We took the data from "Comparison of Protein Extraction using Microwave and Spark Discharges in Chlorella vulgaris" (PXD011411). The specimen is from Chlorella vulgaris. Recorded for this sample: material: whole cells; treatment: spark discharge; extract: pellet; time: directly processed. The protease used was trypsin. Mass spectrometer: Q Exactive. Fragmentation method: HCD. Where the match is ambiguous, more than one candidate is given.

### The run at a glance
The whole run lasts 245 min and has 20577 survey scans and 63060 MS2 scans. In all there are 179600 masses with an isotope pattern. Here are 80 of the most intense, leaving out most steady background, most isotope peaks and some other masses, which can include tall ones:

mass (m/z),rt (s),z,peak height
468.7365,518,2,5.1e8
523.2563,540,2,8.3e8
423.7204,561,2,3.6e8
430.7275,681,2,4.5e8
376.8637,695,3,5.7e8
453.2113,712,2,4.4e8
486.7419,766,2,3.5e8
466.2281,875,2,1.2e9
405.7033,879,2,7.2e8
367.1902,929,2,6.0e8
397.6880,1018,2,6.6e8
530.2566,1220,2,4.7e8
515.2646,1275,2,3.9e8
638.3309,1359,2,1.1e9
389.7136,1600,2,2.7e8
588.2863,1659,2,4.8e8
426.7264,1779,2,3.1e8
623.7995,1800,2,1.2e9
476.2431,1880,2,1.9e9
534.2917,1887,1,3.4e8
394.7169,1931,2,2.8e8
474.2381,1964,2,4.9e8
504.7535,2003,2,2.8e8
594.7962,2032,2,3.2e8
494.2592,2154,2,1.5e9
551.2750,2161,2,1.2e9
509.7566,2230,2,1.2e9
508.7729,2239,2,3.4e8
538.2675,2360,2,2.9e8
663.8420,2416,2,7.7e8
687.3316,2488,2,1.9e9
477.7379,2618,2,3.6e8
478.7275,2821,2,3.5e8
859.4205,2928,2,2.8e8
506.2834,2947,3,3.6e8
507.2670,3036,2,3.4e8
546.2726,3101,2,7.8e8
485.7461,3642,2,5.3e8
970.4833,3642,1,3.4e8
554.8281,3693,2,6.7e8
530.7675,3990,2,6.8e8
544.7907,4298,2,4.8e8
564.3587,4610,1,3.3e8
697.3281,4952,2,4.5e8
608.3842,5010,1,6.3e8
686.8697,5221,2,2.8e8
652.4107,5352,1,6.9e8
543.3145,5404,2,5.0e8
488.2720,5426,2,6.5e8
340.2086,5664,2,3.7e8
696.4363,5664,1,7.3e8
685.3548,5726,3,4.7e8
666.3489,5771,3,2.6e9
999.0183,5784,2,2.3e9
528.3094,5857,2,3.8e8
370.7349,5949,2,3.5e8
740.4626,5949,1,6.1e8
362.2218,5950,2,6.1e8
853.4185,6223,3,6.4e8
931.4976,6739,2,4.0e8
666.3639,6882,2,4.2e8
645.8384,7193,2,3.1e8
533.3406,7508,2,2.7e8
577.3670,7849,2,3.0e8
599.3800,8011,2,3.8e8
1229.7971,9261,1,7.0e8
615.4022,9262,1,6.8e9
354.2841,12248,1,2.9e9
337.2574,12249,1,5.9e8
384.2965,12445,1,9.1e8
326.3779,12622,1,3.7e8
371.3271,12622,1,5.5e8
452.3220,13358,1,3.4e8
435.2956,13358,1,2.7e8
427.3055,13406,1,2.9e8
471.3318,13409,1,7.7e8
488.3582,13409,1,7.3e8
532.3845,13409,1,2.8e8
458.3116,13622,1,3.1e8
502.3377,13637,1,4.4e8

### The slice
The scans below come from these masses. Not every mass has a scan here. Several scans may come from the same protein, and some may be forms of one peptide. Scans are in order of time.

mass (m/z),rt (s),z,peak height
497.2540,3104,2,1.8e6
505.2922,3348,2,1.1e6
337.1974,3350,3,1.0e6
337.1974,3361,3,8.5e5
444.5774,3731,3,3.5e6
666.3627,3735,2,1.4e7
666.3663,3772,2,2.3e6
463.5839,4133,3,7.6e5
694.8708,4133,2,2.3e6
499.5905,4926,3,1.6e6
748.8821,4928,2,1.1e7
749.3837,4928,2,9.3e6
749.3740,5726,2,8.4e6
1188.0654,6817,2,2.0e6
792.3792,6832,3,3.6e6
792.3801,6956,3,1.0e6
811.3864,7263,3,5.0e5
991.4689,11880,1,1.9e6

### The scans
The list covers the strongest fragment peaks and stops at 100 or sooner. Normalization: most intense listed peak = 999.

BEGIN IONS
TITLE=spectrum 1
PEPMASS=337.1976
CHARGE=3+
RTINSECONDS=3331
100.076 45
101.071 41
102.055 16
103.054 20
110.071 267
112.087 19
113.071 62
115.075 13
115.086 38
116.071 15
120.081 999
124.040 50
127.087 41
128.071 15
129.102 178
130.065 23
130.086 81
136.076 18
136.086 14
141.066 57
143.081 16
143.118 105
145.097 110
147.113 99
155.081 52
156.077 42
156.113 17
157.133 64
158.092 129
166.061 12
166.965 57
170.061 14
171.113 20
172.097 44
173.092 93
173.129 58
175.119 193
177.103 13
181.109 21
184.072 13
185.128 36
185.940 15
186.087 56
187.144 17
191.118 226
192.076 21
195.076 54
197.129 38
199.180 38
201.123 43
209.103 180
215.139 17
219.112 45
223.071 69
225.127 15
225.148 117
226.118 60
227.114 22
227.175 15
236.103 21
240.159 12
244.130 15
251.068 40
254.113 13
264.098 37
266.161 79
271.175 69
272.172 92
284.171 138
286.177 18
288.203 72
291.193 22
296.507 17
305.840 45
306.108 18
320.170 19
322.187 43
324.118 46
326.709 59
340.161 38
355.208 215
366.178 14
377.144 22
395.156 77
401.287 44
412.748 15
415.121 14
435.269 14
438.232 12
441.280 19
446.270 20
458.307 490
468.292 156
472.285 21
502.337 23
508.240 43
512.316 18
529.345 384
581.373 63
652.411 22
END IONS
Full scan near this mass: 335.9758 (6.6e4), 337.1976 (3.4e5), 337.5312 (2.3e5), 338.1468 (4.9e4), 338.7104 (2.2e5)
Assigned peaks: 147.113 y1, 284.171 y2, 355.208 y3, 468.292 y4, 581.373 y5, 291.193 y5^2, 652.411 y6, 326.709 y6^2, 412.748 y8^2, 186.087 b2, 129.102 y1-H2O, 130.086 y1-NH3, 266.161 y2-H2O, 340.161 b4-H2O, 158.092 a2, 110.071 Imm-H
Best hit: NAATALIAHK 99%

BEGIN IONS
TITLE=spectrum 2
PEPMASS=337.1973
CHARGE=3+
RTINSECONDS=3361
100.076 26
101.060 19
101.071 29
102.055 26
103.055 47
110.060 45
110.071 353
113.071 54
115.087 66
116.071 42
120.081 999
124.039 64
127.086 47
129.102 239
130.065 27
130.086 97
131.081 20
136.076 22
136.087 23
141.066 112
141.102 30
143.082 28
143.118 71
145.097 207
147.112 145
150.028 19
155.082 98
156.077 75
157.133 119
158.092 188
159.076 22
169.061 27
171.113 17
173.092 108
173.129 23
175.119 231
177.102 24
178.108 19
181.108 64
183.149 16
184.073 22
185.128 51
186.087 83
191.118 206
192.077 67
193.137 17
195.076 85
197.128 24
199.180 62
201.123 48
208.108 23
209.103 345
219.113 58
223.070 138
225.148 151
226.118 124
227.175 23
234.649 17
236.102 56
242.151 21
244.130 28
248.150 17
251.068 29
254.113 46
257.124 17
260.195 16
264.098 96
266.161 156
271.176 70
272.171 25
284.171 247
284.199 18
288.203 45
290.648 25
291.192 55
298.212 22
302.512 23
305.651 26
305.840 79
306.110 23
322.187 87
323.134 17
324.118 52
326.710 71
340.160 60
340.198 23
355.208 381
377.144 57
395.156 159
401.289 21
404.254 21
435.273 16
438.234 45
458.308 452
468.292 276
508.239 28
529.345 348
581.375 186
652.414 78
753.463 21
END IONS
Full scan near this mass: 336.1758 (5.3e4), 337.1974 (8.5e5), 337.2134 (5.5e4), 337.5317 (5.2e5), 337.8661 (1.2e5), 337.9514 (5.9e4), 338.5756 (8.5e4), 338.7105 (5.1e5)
The same precursor as scan 1. Shared peaks include scan 1's y1, y2, y3, y4, y5, y5^2, y6 and y6^2.
Assigned peaks: 147.112 y1, 284.171 y2, 355.208 y3, 178.108 y3^2, 468.292 y4, 234.649 y4^2, 581.375 y5, 291.192 y5^2, 652.414 y6, 326.710 y6^2, 753.463 y7, 186.087 b2, 257.124 b3, 129.102 y1-H2O, 130.086 y1-NH3, 266.161 y2-H2O, 169.061 b2-NH3, 340.160 b4-H2O, 158.092 a2, 226.118 int(AAT-H2O), 244.130 int(AAT), 298.212 int(ALI), 322.187 int(IAH), 435.273 int(LIAH), 110.071 Imm-H
Best hit: NAATALIAHK 99%

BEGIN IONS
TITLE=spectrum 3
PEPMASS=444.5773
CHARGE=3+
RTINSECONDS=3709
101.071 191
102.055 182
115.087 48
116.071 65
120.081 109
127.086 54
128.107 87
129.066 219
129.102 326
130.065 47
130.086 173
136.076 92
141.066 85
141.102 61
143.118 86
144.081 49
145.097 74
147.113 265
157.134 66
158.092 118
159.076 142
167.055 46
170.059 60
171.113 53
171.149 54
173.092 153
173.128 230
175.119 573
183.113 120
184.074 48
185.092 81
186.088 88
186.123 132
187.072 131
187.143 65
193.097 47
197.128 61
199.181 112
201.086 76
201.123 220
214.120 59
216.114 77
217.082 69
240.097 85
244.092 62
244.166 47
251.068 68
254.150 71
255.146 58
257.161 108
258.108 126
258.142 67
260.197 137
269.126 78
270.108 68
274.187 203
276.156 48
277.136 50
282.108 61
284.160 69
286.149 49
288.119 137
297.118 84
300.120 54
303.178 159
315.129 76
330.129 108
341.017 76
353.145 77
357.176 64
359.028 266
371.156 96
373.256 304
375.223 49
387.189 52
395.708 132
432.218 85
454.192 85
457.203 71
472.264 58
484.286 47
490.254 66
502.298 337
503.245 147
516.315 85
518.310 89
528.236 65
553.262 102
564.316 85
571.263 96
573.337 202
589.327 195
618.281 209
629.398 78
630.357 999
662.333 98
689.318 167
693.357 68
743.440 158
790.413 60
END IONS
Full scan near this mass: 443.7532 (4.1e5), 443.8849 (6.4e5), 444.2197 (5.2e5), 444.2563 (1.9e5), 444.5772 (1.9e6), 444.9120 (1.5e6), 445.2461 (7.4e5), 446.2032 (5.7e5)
Assigned peaks: 175.119 y1, 274.187 y2, 373.256 y3, 502.298 y4, 573.337 y5, 630.357 y6, 743.440 y7, 201.123 b2, 387.189 b4, 158.092 y1-NH3, 257.161 y2-NH3, 484.286 y4-H2O, 183.113 b2-H2O, 254.150 b3-H2O, 173.128 a2, 244.166 a3, 240.097 int(GAE-H2O), 258.108 int(GAE), 270.108 int(TAD-H2O), 288.119 int(TAD), 357.176 int(GAEV), 102.055 Imm-E
Best hit: VTADTTLGAEVVR 99%

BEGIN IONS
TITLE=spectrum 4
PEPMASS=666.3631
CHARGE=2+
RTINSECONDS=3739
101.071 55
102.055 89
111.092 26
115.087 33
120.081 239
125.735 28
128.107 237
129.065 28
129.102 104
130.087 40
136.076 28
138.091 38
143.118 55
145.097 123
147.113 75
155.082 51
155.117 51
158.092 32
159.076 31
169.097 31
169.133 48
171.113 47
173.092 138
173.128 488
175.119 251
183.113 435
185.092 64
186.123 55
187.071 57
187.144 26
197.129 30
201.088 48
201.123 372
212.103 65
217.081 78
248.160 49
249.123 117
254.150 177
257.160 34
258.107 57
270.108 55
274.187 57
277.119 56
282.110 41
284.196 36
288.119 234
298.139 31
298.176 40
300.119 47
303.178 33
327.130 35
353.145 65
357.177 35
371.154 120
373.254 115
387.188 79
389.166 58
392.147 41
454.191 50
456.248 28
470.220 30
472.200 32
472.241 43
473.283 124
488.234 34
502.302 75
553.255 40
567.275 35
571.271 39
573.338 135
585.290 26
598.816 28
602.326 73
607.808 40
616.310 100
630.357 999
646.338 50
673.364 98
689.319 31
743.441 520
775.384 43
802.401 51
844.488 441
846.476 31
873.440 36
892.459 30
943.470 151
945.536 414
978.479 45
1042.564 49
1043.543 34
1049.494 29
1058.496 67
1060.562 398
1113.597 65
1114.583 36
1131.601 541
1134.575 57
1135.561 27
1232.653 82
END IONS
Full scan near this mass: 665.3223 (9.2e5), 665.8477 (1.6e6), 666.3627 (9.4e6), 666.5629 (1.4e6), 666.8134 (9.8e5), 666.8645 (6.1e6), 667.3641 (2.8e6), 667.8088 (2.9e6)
Same neutral mass as scan 3, in a different charge state. Recurring here: scan 3's b4, y1, y2, y3, y4, y5, y6 and y7.
Assigned peaks: 175.119 y1, 274.187 y2, 373.254 y3, 502.302 y4, 573.338 y5, 630.357 y6, 743.441 y7, 844.488 y8, 945.536 y9, 1060.562 y10, 1131.601 y11, 1232.653 y12, 201.123 b2, 387.188 b4, 488.234 b5, 158.092 y1-NH3, 257.160 y2-NH3, 1043.543 y10-NH3, 1113.597 y11-H2O, 1114.583 y11-NH3, 183.113 b2-H2O, 254.150 b3-H2O, 470.220 b5-H2O, 571.271 b6-H2O, 173.128 a2, 101.071 int(GA-CO), 129.065 int(GA), 143.118 int(LG-CO), 145.097 int(TA-CO), 155.082 int(TA-H2O), 159.076 int(AD-CO), 171.113 int(LG), 173.092 int(TA), 187.071 int(AD), 201.088 int(AE), 217.081 int(DT), 258.107 int(GAE), 270.108 int(TAD-H2O), 288.119 int(TAD), 357.177 int(GAEV), 389.166 int(TADT), 102.055 Imm-E
Best hit: VTADTTLGAEVVR 99%

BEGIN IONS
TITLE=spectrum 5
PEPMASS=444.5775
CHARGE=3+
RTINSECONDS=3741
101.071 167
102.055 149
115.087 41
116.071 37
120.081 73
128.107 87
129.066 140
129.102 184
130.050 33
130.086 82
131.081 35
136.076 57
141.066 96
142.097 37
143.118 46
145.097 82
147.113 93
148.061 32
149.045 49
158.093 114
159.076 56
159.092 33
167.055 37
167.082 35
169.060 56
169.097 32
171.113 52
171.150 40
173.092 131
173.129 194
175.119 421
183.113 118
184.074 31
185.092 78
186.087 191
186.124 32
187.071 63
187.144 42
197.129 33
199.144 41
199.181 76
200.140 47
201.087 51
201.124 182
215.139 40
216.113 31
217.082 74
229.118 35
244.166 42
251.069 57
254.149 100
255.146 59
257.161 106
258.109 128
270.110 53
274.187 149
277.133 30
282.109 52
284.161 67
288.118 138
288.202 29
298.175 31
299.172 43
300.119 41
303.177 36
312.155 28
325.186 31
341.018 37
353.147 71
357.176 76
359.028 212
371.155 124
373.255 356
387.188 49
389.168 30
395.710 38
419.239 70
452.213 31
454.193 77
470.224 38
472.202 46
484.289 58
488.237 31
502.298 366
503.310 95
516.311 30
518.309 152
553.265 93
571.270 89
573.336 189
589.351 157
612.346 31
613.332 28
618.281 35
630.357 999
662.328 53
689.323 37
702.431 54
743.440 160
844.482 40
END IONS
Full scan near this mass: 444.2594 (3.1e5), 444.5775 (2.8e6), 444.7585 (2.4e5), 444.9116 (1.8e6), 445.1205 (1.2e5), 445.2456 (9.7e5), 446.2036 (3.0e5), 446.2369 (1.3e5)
Same precursor as scan 3. Recurring here: scan 3's b4, y1, y2, y3, y4, y5, y6 and y7.
Assigned peaks: 175.119 y1, 274.187 y2, 373.255 y3, 502.298 y4, 573.336 y5, 630.357 y6, 743.440 y7, 844.482 y8, 201.124 b2, 387.188 b4, 488.237 b5, 158.093 y1-NH3, 257.161 y2-NH3, 484.289 y4-H2O, 612.346 y6-H2O, 613.332 y6-NH3, 183.113 b2-H2O, 254.149 b3-H2O, 470.224 b5-H2O, 571.270 b6-H2O, 173.129 a2, 244.166 a3, 101.071 int(GA-CO), 129.066 int(GA), 143.118 int(LG-CO), 145.097 int(TA-CO), 159.076 int(AD-CO), 171.113 int(LG), 171.150 int(VV-CO), 173.092 int(TA), 187.071 int(AD), 187.144 int(TL-CO), 197.129 int(TL-H2O), 199.144 int(VV), 201.087 int(AE), 215.139 int(TL), 217.082 int(DT), 229.118 int(EV), 258.109 int(GAE), 270.110 int(TAD-H2O), 288.118 int(TAD), 357.176 int(GAEV), 389.168 int(TADT), 102.055 Imm-E
Best hit: VTADTTLGAEVVR 99%

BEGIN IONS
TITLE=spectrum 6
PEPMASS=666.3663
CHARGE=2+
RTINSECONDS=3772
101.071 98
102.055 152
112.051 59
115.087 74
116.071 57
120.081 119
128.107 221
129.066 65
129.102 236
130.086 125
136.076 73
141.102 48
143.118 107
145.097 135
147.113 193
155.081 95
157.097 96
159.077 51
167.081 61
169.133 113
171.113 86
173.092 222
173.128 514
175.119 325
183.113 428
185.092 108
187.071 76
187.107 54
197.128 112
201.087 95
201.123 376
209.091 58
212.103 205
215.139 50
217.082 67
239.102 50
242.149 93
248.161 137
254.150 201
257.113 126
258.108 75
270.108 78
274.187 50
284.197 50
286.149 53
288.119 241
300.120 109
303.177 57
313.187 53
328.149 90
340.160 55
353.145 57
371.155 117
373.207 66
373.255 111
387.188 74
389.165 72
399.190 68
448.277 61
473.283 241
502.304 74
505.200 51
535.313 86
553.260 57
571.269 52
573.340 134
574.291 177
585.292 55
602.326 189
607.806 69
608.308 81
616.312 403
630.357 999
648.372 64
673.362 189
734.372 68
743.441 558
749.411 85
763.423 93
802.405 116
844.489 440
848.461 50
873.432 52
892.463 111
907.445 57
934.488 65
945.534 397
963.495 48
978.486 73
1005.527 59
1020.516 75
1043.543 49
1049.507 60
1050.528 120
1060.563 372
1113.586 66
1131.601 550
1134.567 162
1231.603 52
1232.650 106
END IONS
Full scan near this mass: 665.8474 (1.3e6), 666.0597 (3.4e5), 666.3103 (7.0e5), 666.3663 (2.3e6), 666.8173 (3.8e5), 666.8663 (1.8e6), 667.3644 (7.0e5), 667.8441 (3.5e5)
Same precursor as scan 4. The peaks in common include scan 4's y5, y6, y7, y8, y9, y10, y11 and y12.
Assigned peaks: 175.119 y1, 274.187 y2, 373.255 y3, 502.304 y4, 573.340 y5, 630.357 y6, 743.441 y7, 844.489 y8, 945.534 y9, 1060.563 y10, 1131.601 y11, 1232.650 y12, 201.123 b2, 387.188 b4, 1043.543 y10-NH3, 1113.586 y11-H2O, 183.113 b2-H2O, 254.150 b3-H2O, 571.269 b6-H2O, 173.128 a2, 101.071 int(GA-CO), 129.066 int(GA), 143.118 int(LG-CO), 145.097 int(TA-CO), 155.081 int(TA-H2O), 159.077 int(AD-CO), 171.113 int(LG), 173.092 int(TA), 187.071 int(AD), 197.128 int(TL-H2O), 201.087 int(AE), 215.139 int(TL), 217.082 int(DT), 242.149 int(LGA), 258.108 int(GAE), 270.108 int(TAD-H2O), 288.119 int(TAD), 373.207 int(TTLG), 389.165 int(TADT), 102.055 Imm-E
Best hit: VTADTTLGAEVVR 90%

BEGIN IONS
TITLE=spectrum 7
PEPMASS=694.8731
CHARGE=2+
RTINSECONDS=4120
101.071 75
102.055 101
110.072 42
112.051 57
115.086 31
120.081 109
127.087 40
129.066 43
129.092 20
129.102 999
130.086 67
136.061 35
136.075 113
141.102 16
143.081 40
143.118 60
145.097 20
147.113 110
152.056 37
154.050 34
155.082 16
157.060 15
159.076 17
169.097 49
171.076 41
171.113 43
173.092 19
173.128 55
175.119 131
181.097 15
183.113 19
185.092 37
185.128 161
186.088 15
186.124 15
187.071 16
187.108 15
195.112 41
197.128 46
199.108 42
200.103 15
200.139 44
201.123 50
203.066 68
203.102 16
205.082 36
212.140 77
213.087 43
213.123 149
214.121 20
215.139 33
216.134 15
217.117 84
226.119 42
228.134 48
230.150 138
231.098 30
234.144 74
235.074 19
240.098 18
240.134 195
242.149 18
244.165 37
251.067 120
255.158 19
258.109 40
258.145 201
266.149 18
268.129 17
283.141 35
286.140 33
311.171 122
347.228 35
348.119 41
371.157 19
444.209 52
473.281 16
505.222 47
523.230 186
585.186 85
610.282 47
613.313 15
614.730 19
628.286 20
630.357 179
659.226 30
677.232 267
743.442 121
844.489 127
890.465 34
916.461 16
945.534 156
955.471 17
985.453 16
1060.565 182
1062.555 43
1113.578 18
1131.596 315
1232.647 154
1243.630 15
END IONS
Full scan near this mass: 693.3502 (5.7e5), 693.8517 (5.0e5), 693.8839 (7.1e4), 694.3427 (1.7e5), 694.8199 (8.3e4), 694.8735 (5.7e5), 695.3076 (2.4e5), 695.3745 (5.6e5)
Against scan 6, this peptide measures about 57.01 Da heavier. Recurring here: that scan's y1, y6, y7, y8, y9, y10, y11 and y12. Moved by the same mass: that scan's b2 to 258.145, b4 to 444.209.
Assigned peaks: 175.119 y1, 630.357 y6, 743.442 y7, 844.489 y8, 945.534 y9, 1060.565 y10, 1131.596 y11, 1232.647 y12, 258.145 b2, 444.209 b4, 240.134 b2-H2O, 311.171 b3-H2O, 129.102 a1, 230.150 a2, 101.071 int(GA-CO), 129.066 int(GA), 143.118 int(LG-CO), 145.097 int(TA-CO), 155.082 int(TA-H2O), 159.076 int(AD-CO), 171.113 int(LG), 173.092 int(TA), 185.092 int(TT-H2O), 187.071 int(AD), 197.128 int(TL-H2O), 203.102 int(TT), 215.139 int(TL), 240.098 int(GAE-H2O), 242.149 int(LGA), 258.109 int(GAE), 102.055 Imm-E
Best hit: (+57.02)-VTADTTLGAEVVR 85%

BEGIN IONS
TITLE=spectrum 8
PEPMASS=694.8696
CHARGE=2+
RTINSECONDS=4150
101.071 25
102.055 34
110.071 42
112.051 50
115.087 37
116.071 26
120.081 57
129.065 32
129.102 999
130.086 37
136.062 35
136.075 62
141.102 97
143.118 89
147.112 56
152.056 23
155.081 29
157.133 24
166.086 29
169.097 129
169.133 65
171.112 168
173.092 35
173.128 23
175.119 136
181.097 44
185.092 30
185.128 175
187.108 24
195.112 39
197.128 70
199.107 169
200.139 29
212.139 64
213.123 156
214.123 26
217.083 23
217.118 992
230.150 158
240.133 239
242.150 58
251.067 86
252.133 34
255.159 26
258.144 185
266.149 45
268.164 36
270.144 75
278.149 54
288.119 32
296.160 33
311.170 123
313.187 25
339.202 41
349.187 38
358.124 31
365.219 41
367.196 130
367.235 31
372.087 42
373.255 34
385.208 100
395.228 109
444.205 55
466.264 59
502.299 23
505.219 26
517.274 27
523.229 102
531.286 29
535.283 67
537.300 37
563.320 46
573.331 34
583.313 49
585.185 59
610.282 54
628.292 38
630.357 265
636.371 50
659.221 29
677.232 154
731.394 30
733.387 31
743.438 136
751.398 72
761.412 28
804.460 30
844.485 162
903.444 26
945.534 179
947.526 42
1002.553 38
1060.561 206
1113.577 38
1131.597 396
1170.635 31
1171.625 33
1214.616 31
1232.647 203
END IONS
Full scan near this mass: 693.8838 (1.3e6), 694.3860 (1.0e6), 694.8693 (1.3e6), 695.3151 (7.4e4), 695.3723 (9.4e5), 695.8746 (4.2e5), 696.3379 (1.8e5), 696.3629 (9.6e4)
The same precursor as scan 7. The peaks in common include scan 7's y1, y6, y7, y8, y9, y10, y11 and y12.
Assigned peaks: 175.119 y1, 373.255 y3, 502.299 y4, 573.331 y5, 630.357 y6, 743.438 y7, 844.485 y8, 945.534 y9, 1060.561 y10, 1131.597 y11, 1232.647 y12, 258.144 b2, 444.205 b4, 1214.616 b12, 1113.577 y11-H2O, 240.133 b2-H2O, 311.170 b3-H2O, 628.292 b6-H2O, 129.102 a1, 230.150 a2, 101.071 int(GA-CO), 129.065 int(GA), 143.118 int(LG-CO), 155.081 int(TA-H2O), 171.112 int(LG), 173.092 int(TA), 217.083 int(DT), 242.150 int(LGA), 288.119 int(TAD), 102.055 Imm-E
Best hit: (+57.02)-VTADTTLGAEVVR 80%

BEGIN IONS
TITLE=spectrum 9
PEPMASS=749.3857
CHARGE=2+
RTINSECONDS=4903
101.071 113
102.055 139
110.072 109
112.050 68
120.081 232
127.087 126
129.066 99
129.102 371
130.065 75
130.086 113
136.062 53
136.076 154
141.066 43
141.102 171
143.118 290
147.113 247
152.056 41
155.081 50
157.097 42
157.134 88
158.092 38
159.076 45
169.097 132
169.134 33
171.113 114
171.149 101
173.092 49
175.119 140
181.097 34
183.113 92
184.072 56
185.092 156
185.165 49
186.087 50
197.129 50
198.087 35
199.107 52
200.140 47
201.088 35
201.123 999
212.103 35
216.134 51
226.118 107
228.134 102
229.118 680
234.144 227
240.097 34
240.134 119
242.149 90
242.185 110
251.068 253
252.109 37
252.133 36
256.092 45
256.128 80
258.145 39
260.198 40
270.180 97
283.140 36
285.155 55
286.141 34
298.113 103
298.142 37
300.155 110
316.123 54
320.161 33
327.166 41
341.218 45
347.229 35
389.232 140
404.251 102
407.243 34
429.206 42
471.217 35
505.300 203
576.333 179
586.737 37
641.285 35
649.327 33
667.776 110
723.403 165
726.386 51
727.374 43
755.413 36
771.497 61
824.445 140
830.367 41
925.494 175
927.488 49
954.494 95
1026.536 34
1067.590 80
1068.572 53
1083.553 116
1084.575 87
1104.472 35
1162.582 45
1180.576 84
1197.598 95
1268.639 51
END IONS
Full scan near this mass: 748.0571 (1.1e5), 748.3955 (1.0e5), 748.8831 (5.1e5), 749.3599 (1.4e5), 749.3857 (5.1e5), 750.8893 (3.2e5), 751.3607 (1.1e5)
Assigned peaks: 147.113 y1, 234.144 y2, 347.229 y3, 404.251 y4, 505.300 y5, 576.333 y6, 723.403 y7, 824.445 y8, 925.494 y9, 1026.536 y10, 1083.553 y11, 1197.598 y12, 1268.639 y13, 229.118 b2, 300.155 b3, 471.217 b5, 129.102 y1-H2O, 130.086 y1-NH3, 216.134 y2-H2O, 1180.576 y12-NH3, 201.123 a2, 141.066 int(GT-H2O), 143.118 int(GL-CO), 155.081 int(AT-H2O), 158.092 int(AN-CO), 159.076 int(GT), 171.113 int(GL), 173.092 int(AT), 186.087 int(AN), 240.134 int(GLS-H2O), 258.145 int(GLS), 320.161 int(TFA), 120.081 Imm-F
Best hit: DLANGTTTFATGLSK with an M+1 precursor 99%

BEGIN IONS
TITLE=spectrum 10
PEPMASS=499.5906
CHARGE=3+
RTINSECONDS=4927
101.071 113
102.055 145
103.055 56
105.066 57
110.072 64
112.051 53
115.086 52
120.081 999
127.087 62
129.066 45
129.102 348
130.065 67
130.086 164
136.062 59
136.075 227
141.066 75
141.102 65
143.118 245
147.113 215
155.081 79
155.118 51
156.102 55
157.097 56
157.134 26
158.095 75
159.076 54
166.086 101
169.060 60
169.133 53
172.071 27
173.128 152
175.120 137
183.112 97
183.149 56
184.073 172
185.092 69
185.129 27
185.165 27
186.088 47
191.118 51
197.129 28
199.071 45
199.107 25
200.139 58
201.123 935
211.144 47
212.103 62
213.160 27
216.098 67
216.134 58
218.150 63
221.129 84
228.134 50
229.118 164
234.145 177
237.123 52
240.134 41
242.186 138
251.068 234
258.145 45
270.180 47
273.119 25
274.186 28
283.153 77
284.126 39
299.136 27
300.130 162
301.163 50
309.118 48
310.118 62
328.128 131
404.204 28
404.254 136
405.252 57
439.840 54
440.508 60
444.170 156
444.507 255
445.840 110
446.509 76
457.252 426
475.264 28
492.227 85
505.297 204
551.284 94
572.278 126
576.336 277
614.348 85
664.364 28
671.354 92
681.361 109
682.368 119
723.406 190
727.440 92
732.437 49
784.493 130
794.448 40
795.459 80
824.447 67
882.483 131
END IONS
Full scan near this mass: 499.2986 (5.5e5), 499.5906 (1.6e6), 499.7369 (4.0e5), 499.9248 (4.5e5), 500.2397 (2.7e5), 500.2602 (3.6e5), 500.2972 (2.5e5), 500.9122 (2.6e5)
Assigned peaks: 147.113 y1, 234.145 y2, 404.254 y4, 505.297 y5, 576.336 y6, 723.406 y7, 824.447 y8, 229.118 b2, 129.102 y1-H2O, 130.086 y1-NH3, 216.134 y2-H2O, 682.368 y14-H2O^2, 201.123 a2, 240.134 int(GLS-H2O), 258.145 int(GLS), 273.119 int(NGT), 120.081 Imm-F
Best hit: DLANGTTTFATGLSK 99%

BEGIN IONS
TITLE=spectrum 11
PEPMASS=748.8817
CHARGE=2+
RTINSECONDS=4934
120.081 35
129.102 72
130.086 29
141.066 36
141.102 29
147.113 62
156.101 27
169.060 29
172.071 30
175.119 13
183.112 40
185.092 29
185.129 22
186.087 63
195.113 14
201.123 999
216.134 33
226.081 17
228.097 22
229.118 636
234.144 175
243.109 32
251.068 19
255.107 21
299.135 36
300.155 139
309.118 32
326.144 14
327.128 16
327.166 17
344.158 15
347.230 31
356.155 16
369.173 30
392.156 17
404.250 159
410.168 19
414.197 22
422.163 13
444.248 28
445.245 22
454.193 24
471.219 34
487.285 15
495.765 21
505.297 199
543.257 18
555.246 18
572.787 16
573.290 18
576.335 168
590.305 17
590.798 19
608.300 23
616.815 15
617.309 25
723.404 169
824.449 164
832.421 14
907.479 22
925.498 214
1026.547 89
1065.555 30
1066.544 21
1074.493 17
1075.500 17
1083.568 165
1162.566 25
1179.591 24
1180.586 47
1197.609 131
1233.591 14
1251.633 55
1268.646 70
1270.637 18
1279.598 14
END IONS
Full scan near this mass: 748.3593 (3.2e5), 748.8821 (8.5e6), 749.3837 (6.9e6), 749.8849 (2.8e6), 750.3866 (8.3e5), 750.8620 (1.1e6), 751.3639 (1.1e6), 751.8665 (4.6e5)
Same neutral mass as scan 10, at another charge and at about the same time. The peaks in common include scan 10's b2, y1, y2, y4, y5, y6, y7 and y8.
Assigned peaks: 147.113 y1, 234.144 y2, 347.230 y3, 404.250 y4, 505.297 y5, 576.335 y6, 723.404 y7, 824.449 y8, 925.498 y9, 1026.547 y10, 1083.568 y11, 1197.609 y12, 1268.646 y13, 229.118 b2, 300.155 b3, 414.197 b4, 471.219 b5, 129.102 y1-H2O, 130.086 y1-NH3, 216.134 y2-H2O, 487.285 y5-H2O, 907.479 y9-H2O, 1065.555 y11-H2O, 1066.544 y11-NH3, 1179.591 y12-H2O, 1180.586 y12-NH3, 590.305 y12-H2O^2, 590.798 y12-NH3^2, 454.193 b5-NH3, 555.246 b6-NH3, 1075.500 b11-H2O, 201.123 a2, 172.071 int(NG), 185.129 int(LA), 186.087 int(AN), 243.109 int(ANG), 344.158 int(ANGT), 120.081 Imm-F
Best hit: DLANGTTTFATGLSK 99%

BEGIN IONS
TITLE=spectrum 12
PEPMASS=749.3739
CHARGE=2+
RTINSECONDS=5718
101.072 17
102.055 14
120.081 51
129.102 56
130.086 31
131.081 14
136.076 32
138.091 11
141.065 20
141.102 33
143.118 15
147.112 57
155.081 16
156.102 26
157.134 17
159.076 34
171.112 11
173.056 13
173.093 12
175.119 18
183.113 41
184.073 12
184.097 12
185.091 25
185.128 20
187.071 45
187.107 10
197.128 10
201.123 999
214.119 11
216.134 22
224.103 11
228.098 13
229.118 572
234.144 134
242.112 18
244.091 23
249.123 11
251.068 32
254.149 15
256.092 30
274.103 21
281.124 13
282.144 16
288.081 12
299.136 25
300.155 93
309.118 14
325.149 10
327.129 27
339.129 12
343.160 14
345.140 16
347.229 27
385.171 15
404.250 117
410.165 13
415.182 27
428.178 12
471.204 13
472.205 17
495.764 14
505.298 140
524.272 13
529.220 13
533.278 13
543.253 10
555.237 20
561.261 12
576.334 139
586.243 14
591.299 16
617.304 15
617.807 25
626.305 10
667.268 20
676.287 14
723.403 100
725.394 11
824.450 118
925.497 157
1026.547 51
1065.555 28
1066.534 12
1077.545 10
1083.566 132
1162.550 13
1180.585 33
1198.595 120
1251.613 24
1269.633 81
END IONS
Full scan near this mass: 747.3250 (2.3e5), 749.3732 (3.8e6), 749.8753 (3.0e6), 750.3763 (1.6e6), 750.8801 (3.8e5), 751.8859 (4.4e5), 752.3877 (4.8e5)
Against scan 10, this peptide measures about 0.98 Da heavier. The peaks in common include that scan's b2, y1, y2, y4, y5, y6, y7 and y8.
Assigned peaks: 147.112 y1, 234.144 y2, 347.229 y3, 404.250 y4, 505.298 y5, 576.334 y6, 723.403 y7, 824.450 y8, 925.497 y9, 1026.547 y10, 1083.566 y11, 1198.595 y12, 1269.633 y13, 229.118 b2, 300.155 b3, 415.182 b4, 472.205 b5, 129.102 y1-H2O, 130.086 y1-NH3, 216.134 y2-H2O, 1065.555 y11-H2O, 1066.534 y11-NH3, 533.278 y11-H2O^2, 1180.585 y12-H2O, 1251.613 y13-H2O, 282.144 b3-H2O, 555.237 b6-H2O, 201.123 a2, 131.081 int(GT-CO), 141.065 int(GT-H2O), 143.118 int(GL-CO), 155.081 int(AT-H2O), 157.134 int(LA-CO), 159.076 int(GT), 171.112 int(GL), 173.056 int(N(+0.98)G), 173.093 int(AT), 185.128 int(LA), 187.071 int(AN(+0.98)), 244.091 int(AN(+0.98)G), 249.123 int(TF), 256.092 int(N(+0.98)GT-H2O), 274.103 int(N(+0.98)GT), 345.140 int(AN(+0.98)GT), 120.081 Imm-F
Best hit: DLAN(+0.98)GTTTFATGLSK 99%

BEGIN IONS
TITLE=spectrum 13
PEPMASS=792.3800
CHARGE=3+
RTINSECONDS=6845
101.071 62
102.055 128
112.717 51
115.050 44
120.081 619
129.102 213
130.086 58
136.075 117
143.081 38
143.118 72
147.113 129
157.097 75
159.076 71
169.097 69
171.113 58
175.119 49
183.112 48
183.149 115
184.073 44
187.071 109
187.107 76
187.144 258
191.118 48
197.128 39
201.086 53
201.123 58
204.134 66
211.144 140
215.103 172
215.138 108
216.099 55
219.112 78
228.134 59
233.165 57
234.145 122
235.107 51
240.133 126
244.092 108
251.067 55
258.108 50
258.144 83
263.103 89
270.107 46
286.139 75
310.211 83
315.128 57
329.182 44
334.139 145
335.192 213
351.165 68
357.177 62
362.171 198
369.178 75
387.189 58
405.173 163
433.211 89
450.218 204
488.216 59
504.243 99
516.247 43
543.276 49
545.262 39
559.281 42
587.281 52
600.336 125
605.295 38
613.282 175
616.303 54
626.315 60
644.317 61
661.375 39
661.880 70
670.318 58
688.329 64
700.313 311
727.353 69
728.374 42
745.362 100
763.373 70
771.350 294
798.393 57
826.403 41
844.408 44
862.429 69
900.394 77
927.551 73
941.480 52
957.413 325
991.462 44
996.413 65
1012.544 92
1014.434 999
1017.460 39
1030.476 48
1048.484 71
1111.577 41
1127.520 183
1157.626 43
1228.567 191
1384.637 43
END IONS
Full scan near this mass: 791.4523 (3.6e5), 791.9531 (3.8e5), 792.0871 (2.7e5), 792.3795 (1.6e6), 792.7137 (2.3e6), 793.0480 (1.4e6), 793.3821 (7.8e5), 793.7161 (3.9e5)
Assigned peaks: 147.113 y1, 234.145 y2, 335.192 y3, 450.218 y4, 613.282 y5, 700.313 y6, 771.350 y7, 900.394 y8, 957.413 y9, 1014.434 y10, 1127.520 y11, 1228.567 y12, 215.103 b2, 362.171 b3, 433.211 b4, 504.243 b5, 605.295 b6, 862.429 b9, 991.462 b10, 1048.484 b11, 129.102 y1-H2O, 130.086 y1-NH3, 587.281 b6-H2O, 688.329 b7-H2O, 1030.476 b11-H2O, 187.107 a2, 115.050 int(GG), 143.081 int(AA), 143.118 int(LG-CO), 157.097 int(GV), 159.076 int(TG), 171.113 int(LG), 183.112 int(VT-H2O), 187.071 int(EG), 187.144 int(TL-CO), 191.118 int(FA-CO), 197.128 int(TL-H2O), 201.086 int(EA), 201.123 int(VT), 215.138 int(TL), 219.112 int(FA), 228.134 int(LGG), 235.107 int(DF-CO), 240.133 int(TGV-H2O), 244.092 int(GGE), 258.108 int(GEA), 258.144 int(TGV), 263.103 int(DF), 286.139 int(GVE), 315.128 int(GGEA), 329.182 int(TLGG), 334.139 int(DFA), 357.177 int(LGGE), 387.189 int(TGVE), 405.173 int(DFAA), 102.055 Imm-E, 120.081 Imm-F, 136.075 Imm-Y
Best hit: VDFAATTGVEGVTLGGEASYDTSK 99%

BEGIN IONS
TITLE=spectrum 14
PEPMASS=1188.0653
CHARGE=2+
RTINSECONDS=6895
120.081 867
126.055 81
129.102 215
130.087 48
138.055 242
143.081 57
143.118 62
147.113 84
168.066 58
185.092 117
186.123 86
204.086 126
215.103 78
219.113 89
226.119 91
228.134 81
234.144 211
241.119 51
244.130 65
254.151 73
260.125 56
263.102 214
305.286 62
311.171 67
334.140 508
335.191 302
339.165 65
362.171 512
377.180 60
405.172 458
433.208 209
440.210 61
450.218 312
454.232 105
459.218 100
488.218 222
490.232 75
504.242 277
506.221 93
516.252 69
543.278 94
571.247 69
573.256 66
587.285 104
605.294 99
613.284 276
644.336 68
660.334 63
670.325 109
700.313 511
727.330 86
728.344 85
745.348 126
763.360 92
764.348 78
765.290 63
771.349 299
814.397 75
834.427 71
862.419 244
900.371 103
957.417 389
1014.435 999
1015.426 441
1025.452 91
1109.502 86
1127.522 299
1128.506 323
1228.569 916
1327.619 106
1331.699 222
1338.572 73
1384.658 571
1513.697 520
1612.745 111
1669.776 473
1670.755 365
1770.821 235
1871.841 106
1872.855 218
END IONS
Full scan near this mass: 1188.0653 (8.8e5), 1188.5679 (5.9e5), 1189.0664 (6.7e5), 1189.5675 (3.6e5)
The same neutral mass as scan 13, in a different charge state. The peaks in common include scan 13's y4, y5, y6, y7, y9, y10, y11 and y12.
Assigned peaks: 147.113 y1, 234.144 y2, 335.191 y3, 450.218 y4, 613.284 y5, 700.313 y6, 771.349 y7, 957.417 y9, 1014.435 y10, 1127.522 y11, 1228.569 y12, 1327.619 y13, 1384.658 y14, 1513.697 y15, 1612.745 y16, 1669.776 y17, 1770.821 y18, 215.103 b2, 362.171 b3, 433.208 b4, 504.242 b5, 605.294 b6, 763.360 b8, 862.419 b9, 129.102 y1-H2O, 130.087 y1-NH3, 1109.502 y11-H2O, 587.285 b6-H2O, 745.348 b8-H2O, 143.081 int(AA), 219.113 int(FA), 226.119 int(AAT-H2O), 228.134 int(LGG), 244.130 int(AAT), 260.125 int(TTG), 263.102 int(DF), 334.140 int(DFA), 120.081 Imm-F
Best hit: VDFAATTGVEGVTLGGEASYDTSK 99%

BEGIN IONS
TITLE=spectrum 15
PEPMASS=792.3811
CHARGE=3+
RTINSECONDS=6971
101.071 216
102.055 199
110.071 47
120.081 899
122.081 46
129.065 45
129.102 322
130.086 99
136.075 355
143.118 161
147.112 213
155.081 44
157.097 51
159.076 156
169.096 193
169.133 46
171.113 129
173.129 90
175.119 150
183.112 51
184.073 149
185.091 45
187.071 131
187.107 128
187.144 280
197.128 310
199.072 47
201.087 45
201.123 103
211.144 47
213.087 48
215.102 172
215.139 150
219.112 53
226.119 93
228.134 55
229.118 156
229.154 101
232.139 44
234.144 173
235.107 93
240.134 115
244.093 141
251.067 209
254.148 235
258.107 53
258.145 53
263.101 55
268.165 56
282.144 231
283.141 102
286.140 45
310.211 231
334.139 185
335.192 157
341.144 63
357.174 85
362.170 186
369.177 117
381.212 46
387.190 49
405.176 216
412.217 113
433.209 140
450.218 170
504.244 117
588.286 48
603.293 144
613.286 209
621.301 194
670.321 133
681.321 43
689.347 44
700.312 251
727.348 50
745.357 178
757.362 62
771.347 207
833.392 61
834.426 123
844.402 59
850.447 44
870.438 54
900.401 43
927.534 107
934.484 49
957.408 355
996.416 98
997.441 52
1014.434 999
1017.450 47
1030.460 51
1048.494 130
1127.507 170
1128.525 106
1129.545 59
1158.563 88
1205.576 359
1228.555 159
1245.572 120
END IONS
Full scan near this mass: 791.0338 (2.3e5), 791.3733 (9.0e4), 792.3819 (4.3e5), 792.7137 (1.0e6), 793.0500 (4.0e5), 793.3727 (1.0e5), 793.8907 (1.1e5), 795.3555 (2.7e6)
Same precursor as scan 13, but 2 min later. Shared peaks include that scan's y5, y6, y7, y8, y9, y10, y11 and y12.
Assigned peaks: 147.112 y1, 234.144 y2, 335.192 y3, 450.218 y4, 613.286 y5, 700.312 y6, 771.347 y7, 900.401 y8, 957.408 y9, 1014.434 y10, 1127.507 y11, 1228.555 y12, 757.362 y15^2, 215.102 b2, 362.170 b3, 433.209 b4, 504.244 b5, 1048.494 b11, 129.102 y1-H2O, 130.086 y1-NH3, 996.416 y10-H2O, 745.357 b8-H2O, 1129.545 b12-H2O, 187.107 a2, 143.118 int(LG-CO), 157.097 int(GV), 159.076 int(TG), 171.113 int(LG), 173.129 int(VT-CO), 183.112 int(VT-H2O), 187.071 int(EG), 187.144 int(TL-CO), 197.128 int(TL-H2O), 201.087 int(EA), 201.123 int(VT), 215.139 int(TL), 219.112 int(FA), 228.134 int(LGG), 229.118 int(VE), 235.107 int(DF-CO), 240.134 int(TGV-H2O), 244.093 int(GGE), 258.107 int(GEA), 258.145 int(TGV), 263.101 int(DF), 286.140 int(GVE), 334.139 int(DFA), 357.174 int(LGGE), 387.190 int(TGVE), 405.176 int(DFAA), 102.055 Imm-E, 120.081 Imm-F, 136.075 Imm-Y
Best hit: VDFAATTGVEGVTLGGEASYDTSK 99%

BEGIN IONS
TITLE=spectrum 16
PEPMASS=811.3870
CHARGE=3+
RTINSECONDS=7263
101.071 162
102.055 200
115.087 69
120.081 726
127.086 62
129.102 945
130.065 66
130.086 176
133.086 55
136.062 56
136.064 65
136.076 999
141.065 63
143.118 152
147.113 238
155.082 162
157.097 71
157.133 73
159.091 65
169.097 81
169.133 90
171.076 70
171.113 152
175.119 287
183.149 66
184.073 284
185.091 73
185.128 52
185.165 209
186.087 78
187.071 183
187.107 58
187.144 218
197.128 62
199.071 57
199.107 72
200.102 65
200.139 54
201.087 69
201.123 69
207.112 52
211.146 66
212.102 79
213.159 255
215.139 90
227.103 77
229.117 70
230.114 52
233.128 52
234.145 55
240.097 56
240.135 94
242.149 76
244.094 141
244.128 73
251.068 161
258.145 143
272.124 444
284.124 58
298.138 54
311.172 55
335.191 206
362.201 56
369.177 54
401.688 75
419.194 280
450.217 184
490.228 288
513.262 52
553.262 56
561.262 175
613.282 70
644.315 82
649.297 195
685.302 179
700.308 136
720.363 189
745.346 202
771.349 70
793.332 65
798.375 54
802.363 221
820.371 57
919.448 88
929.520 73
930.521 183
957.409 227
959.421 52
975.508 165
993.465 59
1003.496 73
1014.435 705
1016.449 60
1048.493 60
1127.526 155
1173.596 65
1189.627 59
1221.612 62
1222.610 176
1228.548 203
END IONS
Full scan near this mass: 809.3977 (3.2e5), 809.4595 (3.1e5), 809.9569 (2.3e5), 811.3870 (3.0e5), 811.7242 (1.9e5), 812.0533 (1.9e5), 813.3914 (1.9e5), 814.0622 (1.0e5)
Relative to scan 15, this peptide measures about 57.02 Da heavier. Recurring here: scan 15's y4, y5, y6, y7, y9, y10, y11 and y12. Moved by the same mass: that scan's b2 to 272.124, b3 to 419.194, b4 to 490.228, b5 to 561.262.
Assigned peaks: 147.113 y1, 234.145 y2, 335.191 y3, 450.217 y4, 613.282 y5, 700.308 y6, 771.349 y7, 957.409 y9, 1014.435 y10, 1127.526 y11, 1228.548 y12, 157.097 b1, 272.124 b2, 419.194 b3, 490.228 b4, 561.262 b5, 820.371 b8, 919.448 b9, 1048.493 b10, 130.086 y1-NH3, 298.138 y5-H2O^2, 798.375 y16-NH3^2, 644.315 b6-H2O, 745.346 b7-H2O, 802.363 b8-H2O, 129.102 a1, 244.128 a2, 143.118 int(LG-CO), 171.113 int(LG), 187.071 int(EG), 187.144 int(TL-CO), 197.128 int(TL-H2O), 201.087 int(EA), 201.123 int(VT), 215.139 int(TL), 229.117 int(VE), 240.135 int(TGV-H2O), 244.094 int(GGE), 258.145 int(TGV), 102.055 Imm-E, 120.081 Imm-F, 136.076 Imm-Y
Best hit: (+57.02)-VDFAATTGVEGVTLGGEASYDTSK 85%

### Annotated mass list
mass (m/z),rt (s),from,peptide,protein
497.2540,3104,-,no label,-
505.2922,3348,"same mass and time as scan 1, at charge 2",NAATALIAHK,Uncharacterized protein (A0A9D4TUC4)
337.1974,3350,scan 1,NAATALIAHK,Uncharacterized protein (A0A9D4TUC4)
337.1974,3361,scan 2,NAATALIAHK,Uncharacterized protein (A0A9D4TUC4)
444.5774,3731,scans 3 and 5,VTADTTLGAEVVR,Uncharacterized protein (A0A9D4TUC4)
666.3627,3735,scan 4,VTADTTLGAEVVR,Uncharacterized protein (A0A9D4TUC4)
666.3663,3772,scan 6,VTADTTLGAEVVR,Uncharacterized protein (A0A9D4TUC4)
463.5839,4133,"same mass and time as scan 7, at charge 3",(+57.02)-VTADTTLGAEVVR,Uncharacterized protein (A0A9D4TUC4)
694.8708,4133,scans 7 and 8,(+57.02)-VTADTTLGAEVVR,Uncharacterized protein (A0A9D4TUC4)
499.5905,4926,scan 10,DLANGTTTFATGLSK,Uncharacterized protein (A0A9D4TUC4)
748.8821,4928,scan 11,DLANGTTTFATGLSK,Uncharacterized protein (A0A9D4TUC4)
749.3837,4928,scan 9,DLANGTTTFATGLSK with an M+1 precursor,Uncharacterized protein (A0A9D4TUC4)
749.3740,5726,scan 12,DLAN(+0.98)GTTTFATGLSK,Uncharacterized protein (A0A9D4TUC4)
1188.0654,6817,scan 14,VDFAATTGVEGVTLGGEASYDTSK,Uncharacterized protein (A0A9D4TUC4)
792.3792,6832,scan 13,VDFAATTGVEGVTLGGEASYDTSK,Uncharacterized protein (A0A9D4TUC4)
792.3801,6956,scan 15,VDFAATTGVEGVTLGGEASYDTSK,Uncharacterized protein (A0A9D4TUC4)
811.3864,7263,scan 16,(+57.02)-VDFAATTGVEGVTLGGEASYDTSK,Uncharacterized protein (A0A9D4TUC4)
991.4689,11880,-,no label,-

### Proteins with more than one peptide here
- Scans 1, 2, 3, 4, 5, 6, 7, 9, 10, 11, 12, 13, 14, 15 and 16: 4 peptides of Uncharacterized protein (D9Q98_002867, A0A9D4TUC4). These scans cover residues 131-154 and 181-218 of its 275 residues. Scan 8 may belong here too.